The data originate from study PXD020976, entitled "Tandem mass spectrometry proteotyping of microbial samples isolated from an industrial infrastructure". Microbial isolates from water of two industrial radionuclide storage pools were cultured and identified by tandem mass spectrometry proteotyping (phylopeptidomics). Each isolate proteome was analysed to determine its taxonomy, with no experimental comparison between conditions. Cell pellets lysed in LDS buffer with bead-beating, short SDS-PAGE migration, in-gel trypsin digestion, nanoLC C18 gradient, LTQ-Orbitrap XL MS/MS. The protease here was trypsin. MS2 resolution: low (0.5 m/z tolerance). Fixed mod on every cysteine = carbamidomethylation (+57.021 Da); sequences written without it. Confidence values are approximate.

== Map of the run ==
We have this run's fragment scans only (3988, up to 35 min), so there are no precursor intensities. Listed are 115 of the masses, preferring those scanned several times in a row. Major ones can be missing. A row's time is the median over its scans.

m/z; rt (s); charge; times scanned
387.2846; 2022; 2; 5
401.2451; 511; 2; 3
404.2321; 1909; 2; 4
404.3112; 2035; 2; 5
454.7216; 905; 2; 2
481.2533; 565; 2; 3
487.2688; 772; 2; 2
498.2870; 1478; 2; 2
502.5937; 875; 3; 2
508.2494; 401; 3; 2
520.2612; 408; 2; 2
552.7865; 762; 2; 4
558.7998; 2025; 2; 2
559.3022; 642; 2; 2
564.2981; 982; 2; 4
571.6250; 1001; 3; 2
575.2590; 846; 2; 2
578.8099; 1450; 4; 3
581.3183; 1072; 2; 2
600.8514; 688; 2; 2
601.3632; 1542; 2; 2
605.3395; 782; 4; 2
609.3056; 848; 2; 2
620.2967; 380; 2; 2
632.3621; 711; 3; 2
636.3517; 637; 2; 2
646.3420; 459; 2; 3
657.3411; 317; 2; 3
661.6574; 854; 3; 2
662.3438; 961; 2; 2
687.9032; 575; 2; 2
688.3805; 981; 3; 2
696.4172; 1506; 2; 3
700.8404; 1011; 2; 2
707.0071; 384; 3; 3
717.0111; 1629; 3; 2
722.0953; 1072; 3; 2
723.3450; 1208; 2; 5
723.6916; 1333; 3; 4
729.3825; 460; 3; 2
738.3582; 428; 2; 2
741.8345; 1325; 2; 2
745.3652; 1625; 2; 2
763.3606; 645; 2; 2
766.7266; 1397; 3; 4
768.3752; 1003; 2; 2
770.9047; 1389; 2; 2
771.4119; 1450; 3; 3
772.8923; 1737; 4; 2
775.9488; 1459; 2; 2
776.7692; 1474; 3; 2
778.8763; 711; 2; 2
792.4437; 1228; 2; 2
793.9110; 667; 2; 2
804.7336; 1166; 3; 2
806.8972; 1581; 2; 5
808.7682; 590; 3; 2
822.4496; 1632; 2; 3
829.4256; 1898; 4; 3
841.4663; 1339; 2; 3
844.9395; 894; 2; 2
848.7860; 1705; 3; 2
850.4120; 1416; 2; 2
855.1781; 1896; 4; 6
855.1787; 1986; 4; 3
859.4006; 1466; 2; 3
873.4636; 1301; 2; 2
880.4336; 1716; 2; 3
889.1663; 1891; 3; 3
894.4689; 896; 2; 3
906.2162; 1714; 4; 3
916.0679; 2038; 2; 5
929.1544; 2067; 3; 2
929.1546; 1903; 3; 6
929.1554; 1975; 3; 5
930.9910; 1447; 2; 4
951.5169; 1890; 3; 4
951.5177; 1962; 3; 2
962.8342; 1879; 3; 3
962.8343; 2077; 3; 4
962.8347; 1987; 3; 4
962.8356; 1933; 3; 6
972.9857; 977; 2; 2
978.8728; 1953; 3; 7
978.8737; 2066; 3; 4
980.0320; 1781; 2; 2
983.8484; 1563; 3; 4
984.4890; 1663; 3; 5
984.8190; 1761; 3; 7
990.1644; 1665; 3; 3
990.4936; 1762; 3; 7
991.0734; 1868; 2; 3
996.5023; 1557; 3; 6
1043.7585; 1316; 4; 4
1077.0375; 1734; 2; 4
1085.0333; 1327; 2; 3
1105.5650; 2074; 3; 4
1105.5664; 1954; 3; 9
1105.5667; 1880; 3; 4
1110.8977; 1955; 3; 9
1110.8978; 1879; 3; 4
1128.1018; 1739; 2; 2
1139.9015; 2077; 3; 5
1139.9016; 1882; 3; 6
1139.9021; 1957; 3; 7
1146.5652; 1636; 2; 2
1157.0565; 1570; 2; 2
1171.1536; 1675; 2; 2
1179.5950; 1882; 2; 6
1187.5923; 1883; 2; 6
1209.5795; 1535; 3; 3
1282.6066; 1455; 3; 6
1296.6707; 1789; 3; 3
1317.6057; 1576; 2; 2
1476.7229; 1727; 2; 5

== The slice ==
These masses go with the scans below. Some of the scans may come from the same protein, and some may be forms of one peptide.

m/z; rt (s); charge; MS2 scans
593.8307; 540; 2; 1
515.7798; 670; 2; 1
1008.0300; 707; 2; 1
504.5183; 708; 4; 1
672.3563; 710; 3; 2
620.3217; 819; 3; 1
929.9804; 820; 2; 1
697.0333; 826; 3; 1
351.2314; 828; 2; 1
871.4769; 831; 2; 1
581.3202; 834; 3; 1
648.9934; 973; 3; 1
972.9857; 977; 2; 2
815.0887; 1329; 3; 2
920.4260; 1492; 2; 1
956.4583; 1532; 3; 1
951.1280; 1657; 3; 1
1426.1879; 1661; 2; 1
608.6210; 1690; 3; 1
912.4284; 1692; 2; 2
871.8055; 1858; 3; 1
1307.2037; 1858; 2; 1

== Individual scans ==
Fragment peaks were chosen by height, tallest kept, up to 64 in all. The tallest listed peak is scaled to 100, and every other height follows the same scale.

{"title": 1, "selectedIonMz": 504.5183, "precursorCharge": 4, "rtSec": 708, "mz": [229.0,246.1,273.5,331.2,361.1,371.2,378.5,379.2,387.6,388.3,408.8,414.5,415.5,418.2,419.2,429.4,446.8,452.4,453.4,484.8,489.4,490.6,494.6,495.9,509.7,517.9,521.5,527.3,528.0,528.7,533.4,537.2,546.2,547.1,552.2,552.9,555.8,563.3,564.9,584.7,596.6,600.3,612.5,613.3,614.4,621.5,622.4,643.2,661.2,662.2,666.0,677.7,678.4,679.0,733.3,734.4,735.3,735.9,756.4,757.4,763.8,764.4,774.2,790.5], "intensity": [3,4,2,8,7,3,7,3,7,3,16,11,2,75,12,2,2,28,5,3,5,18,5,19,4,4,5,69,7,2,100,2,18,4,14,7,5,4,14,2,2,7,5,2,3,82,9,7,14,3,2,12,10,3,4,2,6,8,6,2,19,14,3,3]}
Ions assigned:
* 246.1 = y2
* 361.1 = y3
* 418.2 = y4
* 546.2 = y6
* 661.2 = y7
* 564.9 = b10²⁺
* 621.5 = b11²⁺
* 677.7 = b12²⁺
* 452.4 = b12³⁺
* 490.6 = b13³⁺
* 763.8 = b14²⁺
* 533.4 = b15³⁺
* 527.3 = a5 or b15-H2O³⁺
* 419.2 = y4+i
* 547.1 = y6+i
* 662.2 = y7+i
Proposed peptide: RVEIGKENTTIIDGAGDAR (prob. 99%)

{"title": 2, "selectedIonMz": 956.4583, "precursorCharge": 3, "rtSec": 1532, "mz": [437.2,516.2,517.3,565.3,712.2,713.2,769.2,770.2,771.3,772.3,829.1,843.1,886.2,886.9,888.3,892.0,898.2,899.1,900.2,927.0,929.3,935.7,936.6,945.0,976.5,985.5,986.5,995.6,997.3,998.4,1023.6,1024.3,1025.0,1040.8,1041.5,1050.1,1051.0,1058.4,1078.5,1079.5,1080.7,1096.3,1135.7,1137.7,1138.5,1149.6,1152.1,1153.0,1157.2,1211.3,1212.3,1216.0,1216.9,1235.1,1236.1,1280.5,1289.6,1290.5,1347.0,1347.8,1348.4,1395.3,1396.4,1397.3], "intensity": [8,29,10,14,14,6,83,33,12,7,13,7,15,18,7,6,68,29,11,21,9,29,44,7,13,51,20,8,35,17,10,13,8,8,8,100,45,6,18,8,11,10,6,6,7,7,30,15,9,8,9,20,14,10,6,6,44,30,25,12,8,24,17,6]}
Ions assigned:
* 437.2 = y3
* 565.3 = y4
* 712.2 = y5
* 769.2 = y6
* 898.2 = y7
* 997.3 = y8
* 1096.3 = y9
* 1211.3 = y10
* 1235.1 = y22²⁺
* 843.1 = b8
* 829.1 = b16²⁺
* 886.9 = b17²⁺
* 985.5 = b19²⁺
* 1050.1 = b20²⁺
* 1152.1 = b22²⁺
* 1216.0 = b23²⁺
* 1289.6 = b24²⁺
* 1347.0 = b25²⁺
* 927.0 = b18-H2O²⁺
* 976.5 = b19-H2O²⁺
* 1280.5 = b24-H2O²⁺
* 1078.5 = b21²⁺ or y9-H2O
* 713.2 = y5+i
* 770.2 = y6+i
* 899.1 = y7+i
* 998.4 = y8+i
Proposed peptide: EGVITVEDGKSLADELDVVEGM[+15.9949]QFDR (prob. 99%)

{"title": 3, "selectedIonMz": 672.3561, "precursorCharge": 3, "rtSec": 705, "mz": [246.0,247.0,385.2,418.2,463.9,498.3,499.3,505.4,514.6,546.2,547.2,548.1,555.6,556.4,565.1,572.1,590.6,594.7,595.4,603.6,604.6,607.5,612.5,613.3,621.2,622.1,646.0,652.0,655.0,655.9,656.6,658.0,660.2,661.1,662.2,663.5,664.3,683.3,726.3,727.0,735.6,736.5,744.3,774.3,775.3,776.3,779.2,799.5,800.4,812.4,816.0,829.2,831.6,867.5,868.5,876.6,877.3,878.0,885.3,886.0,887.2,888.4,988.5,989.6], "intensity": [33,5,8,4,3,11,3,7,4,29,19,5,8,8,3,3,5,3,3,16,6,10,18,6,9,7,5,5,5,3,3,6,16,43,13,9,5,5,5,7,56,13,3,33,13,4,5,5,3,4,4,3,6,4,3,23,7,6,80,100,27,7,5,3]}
Same neutral mass as scan 1, at another charge and at about the same time. Recurring here: that scan's b11²⁺, y2, y4, y6 and y7.
Ions assigned:
* 246.0 = y2
* 418.2 = y4
* 546.2 = y6
* 661.1 = y7
* 774.3 = y8
* 988.5 = y10
* 816.0 = y16²⁺
* 385.2 = b3
* 498.3 = b4
* 683.3 = b6
* 812.4 = b7
* 621.2 = b11²⁺
* 735.6 = b13²⁺
* 799.5 = b15²⁺
* 885.3 = b17²⁺
* 612.5 = b11-H2O²⁺
* 876.6 = b17-H2O²⁺
* 499.3 = b4+i
* 662.2 = y7+i
* 775.3 = y8+i
* 989.6 = y10+i
Proposed peptide: RVEIGKENTTIIDGAGDAR (prob. 99%)

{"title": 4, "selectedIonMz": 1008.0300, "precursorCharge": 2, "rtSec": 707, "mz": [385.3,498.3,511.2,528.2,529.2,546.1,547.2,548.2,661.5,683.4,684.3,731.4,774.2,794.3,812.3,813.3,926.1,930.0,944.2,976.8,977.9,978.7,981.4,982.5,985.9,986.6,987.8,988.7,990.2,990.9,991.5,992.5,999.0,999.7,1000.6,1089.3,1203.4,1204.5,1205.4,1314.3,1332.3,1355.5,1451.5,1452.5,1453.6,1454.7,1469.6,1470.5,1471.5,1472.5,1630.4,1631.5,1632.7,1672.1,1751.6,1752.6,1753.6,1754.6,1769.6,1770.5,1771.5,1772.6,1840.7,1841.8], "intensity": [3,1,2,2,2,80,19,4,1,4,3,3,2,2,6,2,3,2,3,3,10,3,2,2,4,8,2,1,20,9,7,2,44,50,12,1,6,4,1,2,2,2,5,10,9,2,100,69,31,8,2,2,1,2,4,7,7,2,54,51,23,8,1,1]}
Same neutral mass as scan 3, at another charge and at about the same time. The peaks in common include that scan's b6, b7, y6 and y8.
Ions assigned:
* 546.1 = y6
* 774.2 = y8
* 1203.4 = y12
* 1332.3 = y13
* 930.0 = y18²⁺
* 683.4 = b6
* 812.3 = b7
* 1469.6 = b13
* 1769.6 = b17
* 528.2 = y6-H2O
* 1451.5 = b13-H2O
* 1452.5 = b13-NH3
* 1751.6 = b17-H2O
* 1752.6 = b17-NH3
* 999.0 = p-H2O²⁺
* 999.7 = p-NH3²⁺
* 547.2 = y6+i
* 684.3 = b6+i
* 813.3 = b7+i
* 1204.5 = y12+i
* 1453.6 = b13-NH3+i
* 1470.5 = b13+i
* 1753.6 = b17-NH3+i
* 1770.5 = b17+i
Proposed peptide: RVEIGKENTTIIDGAGDAR (prob. 99%)

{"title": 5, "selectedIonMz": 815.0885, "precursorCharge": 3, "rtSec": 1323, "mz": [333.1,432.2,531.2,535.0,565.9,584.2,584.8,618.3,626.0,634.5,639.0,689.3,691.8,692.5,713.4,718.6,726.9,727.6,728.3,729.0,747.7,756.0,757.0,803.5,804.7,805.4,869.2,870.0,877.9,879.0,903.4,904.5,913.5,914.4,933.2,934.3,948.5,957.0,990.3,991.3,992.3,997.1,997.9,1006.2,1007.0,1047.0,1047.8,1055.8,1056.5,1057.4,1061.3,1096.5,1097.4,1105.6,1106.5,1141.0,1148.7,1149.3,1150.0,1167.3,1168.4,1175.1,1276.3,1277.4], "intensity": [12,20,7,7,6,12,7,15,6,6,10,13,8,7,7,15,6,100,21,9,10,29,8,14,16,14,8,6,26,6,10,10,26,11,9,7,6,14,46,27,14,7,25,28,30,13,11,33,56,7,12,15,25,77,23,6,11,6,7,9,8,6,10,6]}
Ions assigned:
* 333.1 = y3
* 432.2 = y4
* 618.3 = y6
* 689.3 = y7
* 933.2 = y9
* 990.3 = y10
* 1061.3 = y11
* 639.0 = y13²⁺
* 535.0 = b9²⁺
* 584.2 = b10²⁺
* 691.8 = b12²⁺
* 727.6 = b13²⁺
* 756.0 = b14²⁺
* 913.5 = b17²⁺
* 957.0 = b18²⁺
* 1055.8 = b20²⁺
* 1105.6 = b21²⁺
* 626.0 = b11-H2O²⁺
* 1047.0 = b20-H2O²⁺
* 1096.5 = b21-H2O²⁺
* 877.9 = b16²⁺ or y17-H2O²⁺
* 991.3 = y10+i
Proposed peptide: AMEEPLRQIVTNAGDEASVVVSK (prob. 99%)

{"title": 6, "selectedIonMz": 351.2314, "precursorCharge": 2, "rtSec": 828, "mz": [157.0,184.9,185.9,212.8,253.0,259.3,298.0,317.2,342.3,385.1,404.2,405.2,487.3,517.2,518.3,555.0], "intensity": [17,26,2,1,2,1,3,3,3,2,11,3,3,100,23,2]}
Ions assigned:
* 317.2 = y3
* 404.2 = y4
* 517.2 = y5
* 184.9 = b2
* 298.0 = b3
* 385.1 = b4
* 157.0 = a2
* 342.3 = p-H2O²⁺
* 405.2 = y4+i
* 518.3 = y5+i
Proposed peptide: ALISGLK (prob. 98%)

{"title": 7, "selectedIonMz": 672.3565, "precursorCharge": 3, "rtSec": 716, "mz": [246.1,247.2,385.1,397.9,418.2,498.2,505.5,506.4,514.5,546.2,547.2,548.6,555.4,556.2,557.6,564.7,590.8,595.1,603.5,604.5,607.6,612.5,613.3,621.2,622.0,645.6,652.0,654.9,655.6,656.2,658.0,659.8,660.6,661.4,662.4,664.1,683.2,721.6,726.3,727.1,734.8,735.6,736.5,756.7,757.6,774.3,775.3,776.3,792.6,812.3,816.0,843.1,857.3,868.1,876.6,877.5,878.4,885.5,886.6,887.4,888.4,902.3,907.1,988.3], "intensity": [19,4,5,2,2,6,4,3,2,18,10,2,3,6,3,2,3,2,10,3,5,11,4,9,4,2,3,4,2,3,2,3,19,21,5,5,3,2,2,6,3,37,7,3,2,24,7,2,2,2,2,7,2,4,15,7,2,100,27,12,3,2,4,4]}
Same precursor as scan 3 and at about the same time. The peaks in common include scan 3's b13²⁺, b17²⁺, y2, y4, y6, y7, y8 and y16²⁺.
Ions assigned:
* 246.1 = y2
* 418.2 = y4
* 546.2 = y6
* 661.4 = y7
* 774.3 = y8
* 816.0 = y16²⁺
* 385.1 = b3
* 498.2 = b4
* 555.4 = b5
* 564.7 = b10²⁺
* 621.2 = b11²⁺
* 735.6 = b13²⁺
* 885.5 = b17²⁺
* 612.5 = b11-H2O²⁺
* 876.6 = b17-H2O²⁺
* 662.4 = y7+i
* 775.3 = y8+i
Proposed peptide: RVEIGKENTTIIDGAGDAR (prob. 99%)

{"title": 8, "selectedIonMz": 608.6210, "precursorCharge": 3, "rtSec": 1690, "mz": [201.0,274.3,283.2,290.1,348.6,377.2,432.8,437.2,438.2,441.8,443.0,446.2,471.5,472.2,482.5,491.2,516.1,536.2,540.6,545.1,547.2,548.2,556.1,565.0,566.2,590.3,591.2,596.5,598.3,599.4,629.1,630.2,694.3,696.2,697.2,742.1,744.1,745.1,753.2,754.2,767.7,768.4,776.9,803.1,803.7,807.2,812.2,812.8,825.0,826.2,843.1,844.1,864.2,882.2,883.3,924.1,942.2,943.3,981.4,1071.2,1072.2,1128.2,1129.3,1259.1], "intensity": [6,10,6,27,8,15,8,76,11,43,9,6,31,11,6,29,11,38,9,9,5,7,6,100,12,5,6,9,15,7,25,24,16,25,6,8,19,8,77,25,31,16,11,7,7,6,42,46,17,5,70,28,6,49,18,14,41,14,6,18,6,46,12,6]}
Relative to scan 2, this peptide measures about 1043.51 Da lighter. Recurring here: scan 2's y3 and y4. Moved by the same mass, divided by the ion's charge: that scan's b23²⁺ to 694.3 (b13²⁺ here), b24²⁺ to 767.7 (b14²⁺ here).
Ions assigned:
* 290.1 = y2
* 437.2 = y3
* 565.0 = y4
* 283.2 = y4²⁺
* 696.2 = y5
* 348.6 = y5²⁺
* 753.2 = y6
* 377.2 = y6²⁺
* 882.2 = y7
* 441.8 = y7²⁺
* 981.4 = y8
* 491.2 = y8²⁺
* 540.6 = y9²⁺
* 598.3 = y10²⁺
* 776.9 = y13²⁺
* 812.8 = y14²⁺
* 201.0 = b2
* 516.1 = b5
* 629.1 = b6
* 744.1 = b7
* 843.1 = b8
* 942.2 = b9
* 471.5 = b9²⁺
* 1071.2 = b10
* 536.2 = b10²⁺
* 1128.2 = b11
* 694.3 = b13²⁺
* 767.7 = b14²⁺
* 547.2 = y4-H2O
* 864.2 = y7-H2O
* 803.1 = y14-H2O²⁺
* 438.2 = y3+i
* 566.2 = y4+i
* 697.2 = y5+i
* 745.1 = b7+i
* 754.2 = y6+i
* 844.1 = b8+i
* 883.3 = y7+i
* 943.3 = b9+i
* 1072.2 = b10+i
* 1129.3 = b11+i
Proposed peptide: SLADELDVVEGMQFDR (prob. 99%)

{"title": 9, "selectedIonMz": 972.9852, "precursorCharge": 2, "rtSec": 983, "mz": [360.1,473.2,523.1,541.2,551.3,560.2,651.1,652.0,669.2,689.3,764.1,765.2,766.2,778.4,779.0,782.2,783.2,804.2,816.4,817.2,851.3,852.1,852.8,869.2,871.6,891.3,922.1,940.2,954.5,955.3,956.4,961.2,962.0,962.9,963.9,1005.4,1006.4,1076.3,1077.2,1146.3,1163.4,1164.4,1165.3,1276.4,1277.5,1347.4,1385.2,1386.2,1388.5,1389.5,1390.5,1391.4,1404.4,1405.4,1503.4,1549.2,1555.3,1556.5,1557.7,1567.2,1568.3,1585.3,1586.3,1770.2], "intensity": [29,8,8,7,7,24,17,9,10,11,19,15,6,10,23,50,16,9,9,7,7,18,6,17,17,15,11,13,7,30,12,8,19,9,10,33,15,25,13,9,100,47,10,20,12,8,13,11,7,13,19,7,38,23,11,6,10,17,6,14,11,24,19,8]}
Ions assigned:
* 360.1 = y3
* 473.2 = y4
* 560.2 = y5
* 689.3 = y6
* 804.2 = y7
* 891.3 = y8
* 1005.4 = y9
* 1076.3 = y10
* 1163.4 = y11
* 1276.4 = y12
* 1347.4 = y13
* 1404.4 = y14
* 816.4 = y16²⁺
* 541.2 = b5
* 669.2 = b7
* 782.2 = b8
* 869.2 = b9
* 940.2 = b10
* 1146.3 = y11-NH3
* 523.1 = b5-H2O
* 851.3 = b9-H2O
* 1557.7 = a16
* 963.9 = p-H2O²⁺
* 783.2 = b8+i
* 1006.4 = y9+i
* 1077.2 = y10+i
* 1164.4 = y11+i
* 1277.5 = y12+i
* 1405.4 = y14+i
Proposed peptide: EIAQVGAISANSDESIGQR (prob. 99%)

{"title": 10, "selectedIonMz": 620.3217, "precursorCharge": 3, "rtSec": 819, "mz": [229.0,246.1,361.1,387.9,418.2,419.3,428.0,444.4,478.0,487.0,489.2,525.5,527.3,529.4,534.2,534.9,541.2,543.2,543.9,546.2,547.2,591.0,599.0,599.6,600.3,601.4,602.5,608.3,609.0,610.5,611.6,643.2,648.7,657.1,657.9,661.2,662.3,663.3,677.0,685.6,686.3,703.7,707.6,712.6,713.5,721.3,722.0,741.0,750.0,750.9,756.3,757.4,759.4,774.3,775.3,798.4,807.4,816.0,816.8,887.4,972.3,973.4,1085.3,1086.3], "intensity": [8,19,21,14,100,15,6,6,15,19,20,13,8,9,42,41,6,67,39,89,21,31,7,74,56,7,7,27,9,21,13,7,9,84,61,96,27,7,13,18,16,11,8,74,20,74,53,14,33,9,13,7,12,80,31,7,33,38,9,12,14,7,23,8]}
Relative to scan 1, this peptide measures about 156.10 Da lighter. Shared peaks include scan 1's y2, y3, y4, y6 and y7. Shifted by that mass, divided by the ion's charge: scan 1's b10²⁺ to 487.0 (b9²⁺ here), b11²⁺ to 543.2 (b10²⁺ here), b12²⁺ to 599.6 (b11²⁺ here).
Ions assigned:
* 246.1 = y2
* 361.1 = y3
* 418.2 = y4
* 489.2 = y5
* 546.2 = y6
* 661.2 = y7
* 774.3 = y8
* 387.9 = y8²⁺
* 887.4 = y9
* 444.4 = y9²⁺
* 602.5 = y12²⁺
* 759.4 = y15²⁺
* 816.0 = y16²⁺
* 527.3 = b5
* 487.0 = b9²⁺
* 543.2 = b10²⁺
* 599.6 = b11²⁺
* 657.1 = b12²⁺
* 686.3 = b13²⁺
* 721.3 = b14²⁺
* 750.0 = b15²⁺
* 807.4 = b16²⁺
* 643.2 = y7-H2O
* 756.3 = y8-H2O
* 677.0 = b13-H2O²⁺
* 741.0 = b15-H2O²⁺
* 798.4 = b16-H2O²⁺
* 419.3 = y4+i
* 547.2 = y6+i
* 662.3 = y7+i
* 775.3 = y8+i
Proposed peptide: VEIGKENTTIIDGAGDAR (prob. 99%)

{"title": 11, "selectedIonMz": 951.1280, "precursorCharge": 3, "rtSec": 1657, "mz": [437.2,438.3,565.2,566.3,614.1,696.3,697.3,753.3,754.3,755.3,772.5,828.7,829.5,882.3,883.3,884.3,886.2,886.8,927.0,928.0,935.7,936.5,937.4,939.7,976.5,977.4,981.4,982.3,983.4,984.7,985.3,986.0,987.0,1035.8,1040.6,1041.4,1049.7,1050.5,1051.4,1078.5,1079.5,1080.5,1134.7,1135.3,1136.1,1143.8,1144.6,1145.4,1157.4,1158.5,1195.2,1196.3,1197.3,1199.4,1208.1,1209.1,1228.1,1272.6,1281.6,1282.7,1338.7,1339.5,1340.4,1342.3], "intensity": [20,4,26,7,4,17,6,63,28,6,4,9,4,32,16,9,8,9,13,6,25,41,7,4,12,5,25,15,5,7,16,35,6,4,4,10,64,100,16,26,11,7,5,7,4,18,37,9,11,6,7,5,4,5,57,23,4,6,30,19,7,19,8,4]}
Relative to scan 2, this peptide measures about 15.99 Da lighter. The peaks in common include scan 2's b16²⁺, b17²⁺, b19²⁺, b20²⁺, y3 and y4. Shifted by that mass, divided by the ion's charge: that scan's b23²⁺ to 1208.1, b24²⁺ to 1281.6, b25²⁺ to 1339.5, y5 to 696.3, y6 to 753.3.
Ions assigned:
* 437.2 = y3
* 565.2 = y4
* 696.3 = y5
* 753.3 = y6
* 882.3 = y7
* 981.4 = y8
* 772.5 = b15²⁺
* 828.7 = b16²⁺
* 886.8 = b17²⁺
* 986.0 = b19²⁺
* 1050.5 = b20²⁺
* 1078.5 = b21²⁺
* 1208.1 = b23²⁺
* 1281.6 = b24²⁺
* 1339.5 = b25²⁺
* 927.0 = b18-H2O²⁺
* 1272.6 = b24-H2O²⁺
* 976.5 = y17²⁺ or b19-H2O²⁺
* 438.3 = y3+i
* 566.3 = y4+i
* 697.3 = y5+i
* 754.3 = y6+i
* 883.3 = y7+i
* 982.3 = y8+i
Proposed peptide: EGVITVEDGKSLADELDVVEGMQFDR (prob. 90%)

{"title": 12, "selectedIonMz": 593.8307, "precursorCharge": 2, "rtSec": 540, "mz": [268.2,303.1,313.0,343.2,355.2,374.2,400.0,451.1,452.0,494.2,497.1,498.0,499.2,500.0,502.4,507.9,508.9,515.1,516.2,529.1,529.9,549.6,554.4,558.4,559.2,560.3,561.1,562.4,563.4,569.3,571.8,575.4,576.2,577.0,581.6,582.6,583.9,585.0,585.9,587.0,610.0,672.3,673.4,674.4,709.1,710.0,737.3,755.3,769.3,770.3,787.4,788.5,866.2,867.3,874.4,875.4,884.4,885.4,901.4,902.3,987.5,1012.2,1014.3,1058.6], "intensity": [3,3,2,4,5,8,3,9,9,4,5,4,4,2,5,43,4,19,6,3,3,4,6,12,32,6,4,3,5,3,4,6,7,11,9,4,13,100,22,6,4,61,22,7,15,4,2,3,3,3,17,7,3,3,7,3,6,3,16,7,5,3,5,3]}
Ions assigned:
* 303.1 = y2
* 374.2 = y3
* 559.2 = y5
* 672.3 = y6
* 787.4 = y7
* 901.4 = y8
* 451.1 = y8²⁺
* 507.9 = y9²⁺
* 558.4 = y10²⁺
* 515.1 = b5
* 769.3 = y7-H2O
* 770.3 = y7-NH3
* 497.1 = b5-H2O
* 867.3 = b9-NH3
* 585.0 = p-H2O²⁺
* 516.2 = b5+i
* 560.3 = y5+i
* 673.4 = y6+i
* 788.5 = y7+i
* 902.3 = y8+i
Proposed peptide: ATLNDLGQAKR (prob. 99%)

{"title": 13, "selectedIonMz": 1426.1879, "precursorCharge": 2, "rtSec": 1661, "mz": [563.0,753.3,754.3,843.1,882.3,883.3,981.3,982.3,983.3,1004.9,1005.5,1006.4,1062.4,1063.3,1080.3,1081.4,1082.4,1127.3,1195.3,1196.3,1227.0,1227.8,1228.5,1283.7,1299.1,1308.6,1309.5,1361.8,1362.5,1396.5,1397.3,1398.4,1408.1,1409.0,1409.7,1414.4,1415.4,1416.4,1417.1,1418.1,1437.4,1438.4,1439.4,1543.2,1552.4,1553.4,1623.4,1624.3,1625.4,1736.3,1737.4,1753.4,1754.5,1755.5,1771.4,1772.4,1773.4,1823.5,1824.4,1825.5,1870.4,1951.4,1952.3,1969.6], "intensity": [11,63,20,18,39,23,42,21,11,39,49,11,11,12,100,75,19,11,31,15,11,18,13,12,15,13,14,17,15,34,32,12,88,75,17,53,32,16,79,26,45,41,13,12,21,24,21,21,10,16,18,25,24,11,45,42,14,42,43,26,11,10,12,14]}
Same neutral mass as scan 11, in a different charge state and at about the same time. Recurring here: that scan's y6, y7 and y8.
Ions assigned:
* 753.3 = y6
* 882.3 = y7
* 981.3 = y8
* 1080.3 = y9
* 1195.3 = y10
* 1308.6 = y11
* 1437.4 = y12
* 1552.4 = y13
* 1623.4 = y14
* 1823.5 = y16
* 1004.9 = y18²⁺
* 1227.0 = y22²⁺
* 1283.7 = y23²⁺
* 1361.8 = y25²⁺
* 843.1 = b8
* 1228.5 = b12
* 1414.4 = b14
* 1771.4 = b17
* 1969.6 = b19
* 1063.3 = y9-NH3
* 1396.5 = b14-H2O
* 1062.4 = y19²⁺ or y9-H2O
* 1417.1 = p-H2O²⁺
* 754.3 = y6+i
* 883.3 = y7+i
* 982.3 = y8+i
* 1081.4 = y9+i
* 1196.3 = y10+i
* 1397.3 = b14-H2O+i
* 1415.4 = b14+i
* 1438.4 = y12+i
* 1553.4 = y13+i
* 1624.3 = y14+i
* 1772.4 = b17+i
* 1824.4 = y16+i
Proposed peptide: EGVITVEDGKSLADELDVVEGMQFDR (prob. 99%)

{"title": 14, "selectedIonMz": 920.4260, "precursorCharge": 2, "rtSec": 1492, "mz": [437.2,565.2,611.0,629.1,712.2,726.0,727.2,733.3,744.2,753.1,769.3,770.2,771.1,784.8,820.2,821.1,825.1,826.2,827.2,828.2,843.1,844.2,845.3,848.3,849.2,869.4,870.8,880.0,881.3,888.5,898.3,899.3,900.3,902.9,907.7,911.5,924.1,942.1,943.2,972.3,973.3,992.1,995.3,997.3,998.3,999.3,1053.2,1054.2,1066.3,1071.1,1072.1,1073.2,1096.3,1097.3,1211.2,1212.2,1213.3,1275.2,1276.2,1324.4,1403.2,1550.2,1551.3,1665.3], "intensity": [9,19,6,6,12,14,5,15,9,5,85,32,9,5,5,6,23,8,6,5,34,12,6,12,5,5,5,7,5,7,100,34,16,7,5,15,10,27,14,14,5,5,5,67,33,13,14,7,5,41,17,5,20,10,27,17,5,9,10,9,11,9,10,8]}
Against scan 8, the neutral mass is about 16.00 Da heavier. The peaks in common include that scan's b6, b7, b8, b9, b10, y3 and y4. Moved by the same mass, divided by the ion's charge: that scan's y5 to 712.2, y6 to 769.3, y7 to 898.3, y8 to 997.3, y13²⁺ to 784.8.
Ions assigned:
* 437.2 = y3
* 565.2 = y4
* 712.2 = y5
* 769.3 = y6
* 898.3 = y7
* 997.3 = y8
* 1096.3 = y9
* 1211.2 = y10
* 1324.4 = y11
* 784.8 = y13²⁺
* 820.2 = y14²⁺
* 629.1 = b6
* 744.2 = b7
* 843.1 = b8
* 942.1 = b9
* 1071.1 = b10
* 1275.2 = b12
* 880.0 = y7-H2O
* 611.0 = b6-H2O
* 726.0 = b7-H2O
* 825.1 = b8-H2O
* 911.5 = p-H2O²⁺
* 770.2 = y6+i
* 826.2 = b8-H2O+i
* 844.2 = b8+i
* 899.3 = y7+i
* 943.2 = b9+i
* 998.3 = y8+i
* 1072.1 = b10+i
* 1097.3 = y9+i
* 1212.2 = y10+i
Proposed peptide: SLADELDVVEGM[+15.9949]QFDR (prob. 99%)

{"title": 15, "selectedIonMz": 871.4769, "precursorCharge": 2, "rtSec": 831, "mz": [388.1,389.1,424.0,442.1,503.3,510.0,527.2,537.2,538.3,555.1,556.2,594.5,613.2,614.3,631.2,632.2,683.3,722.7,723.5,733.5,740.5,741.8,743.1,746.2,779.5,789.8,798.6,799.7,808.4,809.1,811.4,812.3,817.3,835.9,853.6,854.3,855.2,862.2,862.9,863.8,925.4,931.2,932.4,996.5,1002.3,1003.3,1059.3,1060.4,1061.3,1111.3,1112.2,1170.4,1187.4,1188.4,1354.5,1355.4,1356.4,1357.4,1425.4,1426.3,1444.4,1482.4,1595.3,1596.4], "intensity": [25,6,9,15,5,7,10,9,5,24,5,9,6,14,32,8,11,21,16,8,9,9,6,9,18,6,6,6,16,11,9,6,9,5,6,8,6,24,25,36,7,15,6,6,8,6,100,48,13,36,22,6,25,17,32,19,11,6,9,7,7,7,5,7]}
Ions assigned:
* 388.1 = y4
* 631.2 = y6
* 746.2 = y7
* 817.3 = y8
* 931.2 = y9
* 1002.3 = y10
* 1059.3 = y11
* 1187.4 = y12
* 722.7 = y15²⁺
* 779.5 = y16²⁺
* 835.9 = y17²⁺
* 442.1 = b5
* 555.1 = b6
* 683.3 = b7
* 811.4 = b9
* 925.4 = b10
* 996.5 = b11
* 1111.3 = b12
* 1354.5 = b14
* 1482.4 = b16
* 741.8 = b16²⁺
* 613.2 = y6-H2O
* 1170.4 = y12-NH3
* 424.0 = b5-H2O
* 537.2 = b6-H2O
* 527.2 = a6
* 862.2 = p-H2O²⁺
* 389.1 = y4+i
* 556.2 = b6+i
* 632.2 = y6+i
* 812.3 = b9+i
* 932.4 = y9+i
* 1003.3 = y10+i
* 1060.4 = y11+i
* 1112.2 = b12+i
* 1188.4 = y12+i
* 1355.4 = b14+i
Proposed peptide: ALISGLKGANADQDAGIK (prob. 99%)

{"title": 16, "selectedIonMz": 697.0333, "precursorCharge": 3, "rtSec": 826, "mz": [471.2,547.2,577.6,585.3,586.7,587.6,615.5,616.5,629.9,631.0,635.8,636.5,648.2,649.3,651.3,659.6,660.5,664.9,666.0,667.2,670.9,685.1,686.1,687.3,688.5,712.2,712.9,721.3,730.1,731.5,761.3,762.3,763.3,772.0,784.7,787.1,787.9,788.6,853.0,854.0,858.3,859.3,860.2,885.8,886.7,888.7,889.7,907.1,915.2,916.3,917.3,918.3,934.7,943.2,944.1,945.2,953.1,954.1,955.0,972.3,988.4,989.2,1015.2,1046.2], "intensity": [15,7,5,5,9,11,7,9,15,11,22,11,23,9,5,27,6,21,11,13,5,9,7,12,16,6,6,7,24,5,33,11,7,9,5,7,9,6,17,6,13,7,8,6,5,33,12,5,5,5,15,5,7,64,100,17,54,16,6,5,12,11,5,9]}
Ions assigned:
* 547.2 = y5
* 648.2 = y6
* 761.3 = y7
* 917.3 = y9
* 616.5 = y12²⁺
* 730.1 = y14²⁺
* 853.0 = y16²⁺
* 888.7 = y17²⁺
* 953.1 = y18²⁺
* 988.4 = y19²⁺
* 858.3 = b8
* 586.7 = b11²⁺
* 664.9 = b13²⁺
* 772.0 = b15²⁺
* 943.2 = b18²⁺
* 649.3 = y6+i
* 762.3 = y7+i
* 859.3 = b8+i
* 918.3 = y9+i
Proposed peptide: IAEAMDKVGKEGVITVEDGK (prob. 99%)

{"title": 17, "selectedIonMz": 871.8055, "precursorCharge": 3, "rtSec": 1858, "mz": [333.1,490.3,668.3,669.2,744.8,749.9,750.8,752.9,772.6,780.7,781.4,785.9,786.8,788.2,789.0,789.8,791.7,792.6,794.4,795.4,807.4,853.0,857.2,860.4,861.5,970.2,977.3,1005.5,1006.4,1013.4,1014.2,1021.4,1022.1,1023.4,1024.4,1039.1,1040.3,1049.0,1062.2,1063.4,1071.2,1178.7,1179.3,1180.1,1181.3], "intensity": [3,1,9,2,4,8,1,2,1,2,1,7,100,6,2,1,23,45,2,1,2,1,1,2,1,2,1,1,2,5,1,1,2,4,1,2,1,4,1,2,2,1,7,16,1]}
Ions assigned: no ion series assigned
Proposed peptide: AMLEDIAILTGGQVIAEEVGLTLEK (prob. 60%)

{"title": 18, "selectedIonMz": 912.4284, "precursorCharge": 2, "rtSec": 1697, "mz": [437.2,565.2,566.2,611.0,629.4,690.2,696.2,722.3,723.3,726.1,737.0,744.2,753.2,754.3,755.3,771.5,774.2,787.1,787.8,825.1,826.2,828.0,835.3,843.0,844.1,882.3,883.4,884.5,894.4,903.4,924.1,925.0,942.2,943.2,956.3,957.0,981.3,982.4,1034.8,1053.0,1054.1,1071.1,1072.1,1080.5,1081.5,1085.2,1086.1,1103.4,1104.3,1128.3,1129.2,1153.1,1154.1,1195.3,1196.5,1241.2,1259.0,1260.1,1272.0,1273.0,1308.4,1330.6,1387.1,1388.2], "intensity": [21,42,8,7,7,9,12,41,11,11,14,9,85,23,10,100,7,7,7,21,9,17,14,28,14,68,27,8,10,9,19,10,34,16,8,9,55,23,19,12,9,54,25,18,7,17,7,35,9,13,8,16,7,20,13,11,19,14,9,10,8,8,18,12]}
Same neutral mass as scan 8, at another charge and at about the same time. The peaks in common include scan 8's b10, b11, y3, y4, y5, y6, y7 and y8.
Ions assigned:
* 437.2 = y3
* 565.2 = y4
* 696.2 = y5
* 753.2 = y6
* 882.3 = y7
* 981.3 = y8
* 1080.5 = y9
* 1195.3 = y10
* 1308.4 = y11
* 629.4 = b6
* 744.2 = b7
* 942.2 = b9
* 1071.1 = b10
* 1128.3 = b11
* 611.0 = b6-H2O
* 726.1 = b7-H2O
* 825.1 = b8-H2O
* 903.4 = p-H2O²⁺
* 566.2 = y4+i
* 754.3 = y6+i
* 826.2 = b8-H2O+i
* 883.4 = y7+i
* 943.2 = b9+i
* 982.4 = y8+i
* 1072.1 = b10+i
* 1081.5 = y9+i
* 1129.2 = b11+i
* 1196.5 = y10+i
Proposed peptide: SLADELDVVEGMQFDR (prob. 99%)

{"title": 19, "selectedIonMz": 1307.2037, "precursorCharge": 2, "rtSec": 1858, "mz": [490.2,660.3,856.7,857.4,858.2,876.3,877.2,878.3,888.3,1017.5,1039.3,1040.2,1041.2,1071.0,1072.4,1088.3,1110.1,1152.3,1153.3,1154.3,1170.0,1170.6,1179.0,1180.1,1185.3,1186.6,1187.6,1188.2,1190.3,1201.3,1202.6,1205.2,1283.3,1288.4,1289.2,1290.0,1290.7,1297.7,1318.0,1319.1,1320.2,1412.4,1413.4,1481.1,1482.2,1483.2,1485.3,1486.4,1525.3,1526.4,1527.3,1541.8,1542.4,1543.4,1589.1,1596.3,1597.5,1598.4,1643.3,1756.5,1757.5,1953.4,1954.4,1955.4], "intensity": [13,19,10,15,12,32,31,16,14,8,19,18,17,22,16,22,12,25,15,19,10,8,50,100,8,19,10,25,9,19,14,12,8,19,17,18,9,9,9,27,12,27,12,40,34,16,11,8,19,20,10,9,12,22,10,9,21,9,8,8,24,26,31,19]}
Ions assigned:
* 490.2 = y4
* 660.3 = y6
* 888.3 = y8
* 1017.5 = y9
* 1088.3 = y10
* 1201.3 = y11
* 1542.4 = y15
* 1756.5 = y17
* 857.4 = b8
* 1185.3 = b12
* 1412.4 = b14
* 1283.3 = y12-NH3
* 1413.4 = b14+i
Proposed peptide: AMLEDIAILTGGQVIAEEVGLTLEK (prob. 90%)

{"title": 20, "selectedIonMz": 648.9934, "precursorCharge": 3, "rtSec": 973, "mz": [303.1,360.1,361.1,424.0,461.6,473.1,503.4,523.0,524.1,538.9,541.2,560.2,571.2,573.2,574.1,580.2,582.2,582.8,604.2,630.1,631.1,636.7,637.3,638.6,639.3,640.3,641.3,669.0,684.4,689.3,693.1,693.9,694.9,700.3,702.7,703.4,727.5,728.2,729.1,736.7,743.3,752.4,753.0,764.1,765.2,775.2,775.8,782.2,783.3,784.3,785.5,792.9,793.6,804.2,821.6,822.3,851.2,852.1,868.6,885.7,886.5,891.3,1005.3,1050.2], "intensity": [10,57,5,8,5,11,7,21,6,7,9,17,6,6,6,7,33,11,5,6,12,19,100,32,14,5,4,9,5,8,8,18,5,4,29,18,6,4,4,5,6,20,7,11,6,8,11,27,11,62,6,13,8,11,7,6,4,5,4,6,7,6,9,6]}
The same neutral mass as scan 9, at another charge and at about the same time. The peaks in common include that scan's b8, y3, y4, y5, y6, y7, y8 and y9.
Ions assigned:
* 303.1 = y2
* 360.1 = y3
* 473.1 = y4
* 560.2 = y5
* 689.3 = y6
* 804.2 = y7
* 891.3 = y8
* 1005.3 = y9
* 503.4 = y9²⁺
* 538.9 = y10²⁺
* 582.2 = y11²⁺
* 638.6 = y12²⁺
* 702.7 = y14²⁺
* 752.4 = y15²⁺
* 541.2 = b5
* 669.0 = b7
* 782.2 = b8
* 571.2 = b12²⁺
* 793.6 = b16²⁺
* 523.0 = b5-H2O
* 580.2 = b6-H2O
* 784.3 = b16-H2O²⁺
* 361.1 = y3+i
* 783.3 = b8+i
Proposed peptide: EIAQVGAISANSDESIGQR (prob. 99%)

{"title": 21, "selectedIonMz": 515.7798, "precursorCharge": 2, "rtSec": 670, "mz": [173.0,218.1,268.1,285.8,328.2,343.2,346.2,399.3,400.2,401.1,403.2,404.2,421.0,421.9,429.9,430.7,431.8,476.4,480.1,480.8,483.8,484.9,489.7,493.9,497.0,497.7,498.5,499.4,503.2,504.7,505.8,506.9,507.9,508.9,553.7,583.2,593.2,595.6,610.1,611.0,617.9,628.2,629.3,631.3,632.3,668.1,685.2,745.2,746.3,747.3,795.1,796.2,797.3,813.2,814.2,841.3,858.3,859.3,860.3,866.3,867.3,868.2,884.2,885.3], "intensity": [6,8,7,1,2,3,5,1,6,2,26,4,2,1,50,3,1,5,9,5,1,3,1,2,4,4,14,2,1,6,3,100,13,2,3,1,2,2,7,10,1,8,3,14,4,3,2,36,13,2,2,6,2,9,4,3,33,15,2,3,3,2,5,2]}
Relative to scan 12, this peptide measures about 156.10 Da lighter. Moved by the same mass, divided by the ion's charge: that scan's y3 to 218.1 (y2 here), y5 to 403.2 (y4 here), y7 to 631.3 (y6 here), y8 to 745.2 (y7 here), y9²⁺ to 429.9 (y8²⁺ here).
Ions assigned:
* 218.1 = y2
* 346.2 = y3
* 403.2 = y4
* 631.3 = y6
* 745.2 = y7
* 858.3 = y8
* 429.9 = y8²⁺
* 480.1 = y9²⁺
* 173.0 = b2
* 400.2 = b4
* 628.2 = b6
* 685.2 = b7
* 813.2 = b8
* 884.2 = b9
* 841.3 = y8-NH3
* 268.1 = b3-H2O
* 497.0 = b5-H2O
* 610.1 = b6-H2O
* 611.0 = b6-NH3
* 796.2 = b8-NH3
* 866.3 = b9-H2O
* 867.3 = b9-NH3
* 506.9 = p-H2O²⁺
* 401.1 = b4+i
* 404.2 = y4+i
* 629.3 = b6+i
* 632.3 = y6+i
* 746.3 = y7+i
* 797.3 = b8-NH3+i
* 814.2 = b8+i
* 859.3 = y8+i
* 868.2 = b9-NH3+i
* 885.3 = b9+i
Proposed peptide: ATLNDLGQAK (prob. 99%)

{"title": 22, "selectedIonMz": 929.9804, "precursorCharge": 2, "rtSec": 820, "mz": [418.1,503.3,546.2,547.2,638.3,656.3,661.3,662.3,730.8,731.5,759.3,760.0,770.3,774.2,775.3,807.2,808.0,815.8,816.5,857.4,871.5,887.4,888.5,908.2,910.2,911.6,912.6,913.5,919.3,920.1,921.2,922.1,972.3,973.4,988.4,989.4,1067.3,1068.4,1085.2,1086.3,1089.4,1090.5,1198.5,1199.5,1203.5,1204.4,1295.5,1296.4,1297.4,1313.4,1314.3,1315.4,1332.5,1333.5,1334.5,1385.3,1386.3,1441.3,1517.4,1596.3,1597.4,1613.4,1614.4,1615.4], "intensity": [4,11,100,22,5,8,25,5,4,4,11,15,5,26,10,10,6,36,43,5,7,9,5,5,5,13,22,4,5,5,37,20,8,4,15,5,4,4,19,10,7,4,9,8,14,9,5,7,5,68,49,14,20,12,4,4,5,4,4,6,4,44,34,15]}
The same neutral mass as scan 10, at another charge and at about the same time. Shared peaks include that scan's y4, y6, y7, y8, y9, y15²⁺ and y16²⁺.
Ions assigned:
* 418.1 = y4
* 546.2 = y6
* 661.3 = y7
* 774.2 = y8
* 887.4 = y9
* 988.4 = y10
* 1089.4 = y11
* 1203.5 = y12
* 1332.5 = y13
* 730.8 = y14²⁺
* 759.3 = y15²⁺
* 815.8 = y16²⁺
* 656.3 = b6
* 770.3 = b7
* 972.3 = b9
* 1198.5 = b11
* 1313.4 = b12
* 1613.4 = b16
* 638.3 = b6-H2O
* 1067.3 = b10-H2O
* 1295.5 = b12-H2O
* 1296.4 = b12-NH3
* 921.2 = p-H2O²⁺
* 547.2 = y6+i
* 662.3 = y7+i
* 775.3 = y8+i
* 888.5 = y9+i
* 973.4 = b9+i
* 989.4 = y10+i
* 1090.5 = y11+i
* 1199.5 = b11+i
* 1204.4 = y12+i
* 1297.4 = b12-NH3+i
* 1314.3 = b12+i
* 1333.5 = y13+i
* 1614.4 = b16+i
Proposed peptide: VEIGKENTTIIDGAGDAR (prob. 99%)

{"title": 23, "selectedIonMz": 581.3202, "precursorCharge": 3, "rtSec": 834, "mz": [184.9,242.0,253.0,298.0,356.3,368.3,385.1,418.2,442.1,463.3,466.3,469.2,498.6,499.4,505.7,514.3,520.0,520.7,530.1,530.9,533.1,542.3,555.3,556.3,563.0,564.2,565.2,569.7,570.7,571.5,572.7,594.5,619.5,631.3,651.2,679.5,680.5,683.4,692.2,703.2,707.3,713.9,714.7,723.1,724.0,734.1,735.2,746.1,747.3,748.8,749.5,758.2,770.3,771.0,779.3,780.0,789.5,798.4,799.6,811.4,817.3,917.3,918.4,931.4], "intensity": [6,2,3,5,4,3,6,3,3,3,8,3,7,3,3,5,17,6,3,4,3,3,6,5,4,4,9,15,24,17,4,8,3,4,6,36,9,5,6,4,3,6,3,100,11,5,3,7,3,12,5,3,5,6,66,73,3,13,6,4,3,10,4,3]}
The same neutral mass as scan 15, at another charge and at about the same time. Recurring here: that scan's b7, b9, y6, y7, y8, y9, y15²⁺ and y16²⁺.
Ions assigned:
* 631.3 = y6
* 746.1 = y7
* 817.3 = y8
* 931.4 = y9
* 530.1 = y11²⁺
* 594.5 = y12²⁺
* 679.5 = y14²⁺
* 723.1 = y15²⁺
* 779.3 = y16²⁺
* 520.0 = y16³⁺
* 184.9 = b2
* 298.0 = b3
* 385.1 = b4
* 442.1 = b5
* 555.3 = b6
* 683.4 = b7
* 811.4 = b9
* 798.4 = b17²⁺
Proposed peptide: ALISGLKGANADQDAGIK (prob. 99%)

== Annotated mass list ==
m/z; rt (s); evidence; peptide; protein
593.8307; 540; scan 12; ATLNDLGQAKR; groL
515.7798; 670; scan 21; ATLNDLGQAK; groL
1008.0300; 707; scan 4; RVEIGKENTTIIDGAGDAR; groL
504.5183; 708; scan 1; RVEIGKENTTIIDGAGDAR; groL
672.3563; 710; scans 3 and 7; RVEIGKENTTIIDGAGDAR; groL
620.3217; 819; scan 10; VEIGKENTTIIDGAGDAR; groL
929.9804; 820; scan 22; VEIGKENTTIIDGAGDAR; groL
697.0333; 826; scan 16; IAEAMDKVGKEGVITVEDGK; groL
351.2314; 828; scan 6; ALISGLK; groL
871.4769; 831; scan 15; ALISGLKGANADQDAGIK; groL
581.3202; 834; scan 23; ALISGLKGANADQDAGIK; groL
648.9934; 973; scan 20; EIAQVGAISANSDESIGQR; groL
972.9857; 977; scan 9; EIAQVGAISANSDESIGQR; groL
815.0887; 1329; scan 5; AMEEPLRQIVTNAGDEASVVVSK; groL
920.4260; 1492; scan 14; SLADELDVVEGM[+15.9949]QFDR; groL
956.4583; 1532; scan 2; EGVITVEDGKSLADELDVVEGM[+15.9949]QFDR; groL
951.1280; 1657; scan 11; EGVITVEDGKSLADELDVVEGMQFDR; groL
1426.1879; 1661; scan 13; EGVITVEDGKSLADELDVVEGMQFDR; groL
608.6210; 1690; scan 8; SLADELDVVEGMQFDR; groL
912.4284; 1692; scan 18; SLADELDVVEGMQFDR; groL
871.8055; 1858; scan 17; AMLEDIAILTGGQVIAEEVGLTLEK (uncertain); groL, if the peptide is right
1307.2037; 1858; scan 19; AMLEDIAILTGGQVIAEEVGLTLEK; groL

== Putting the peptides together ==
- Scans 1, 2, 3, 4, 5, 6, 7, 8, 9, 10, 11, 12, 13, 14, 15, 16, 18, 19, 20, 21, 22 and 23: 12 peptides of Chaperonin GroEL (groL, A0A1C0XIF8, Ralstonia pickettii). These scans cover residues 143-197, 287-340, 424-441 and 446-468 of its 547 residues. Scan 17 may belong here too.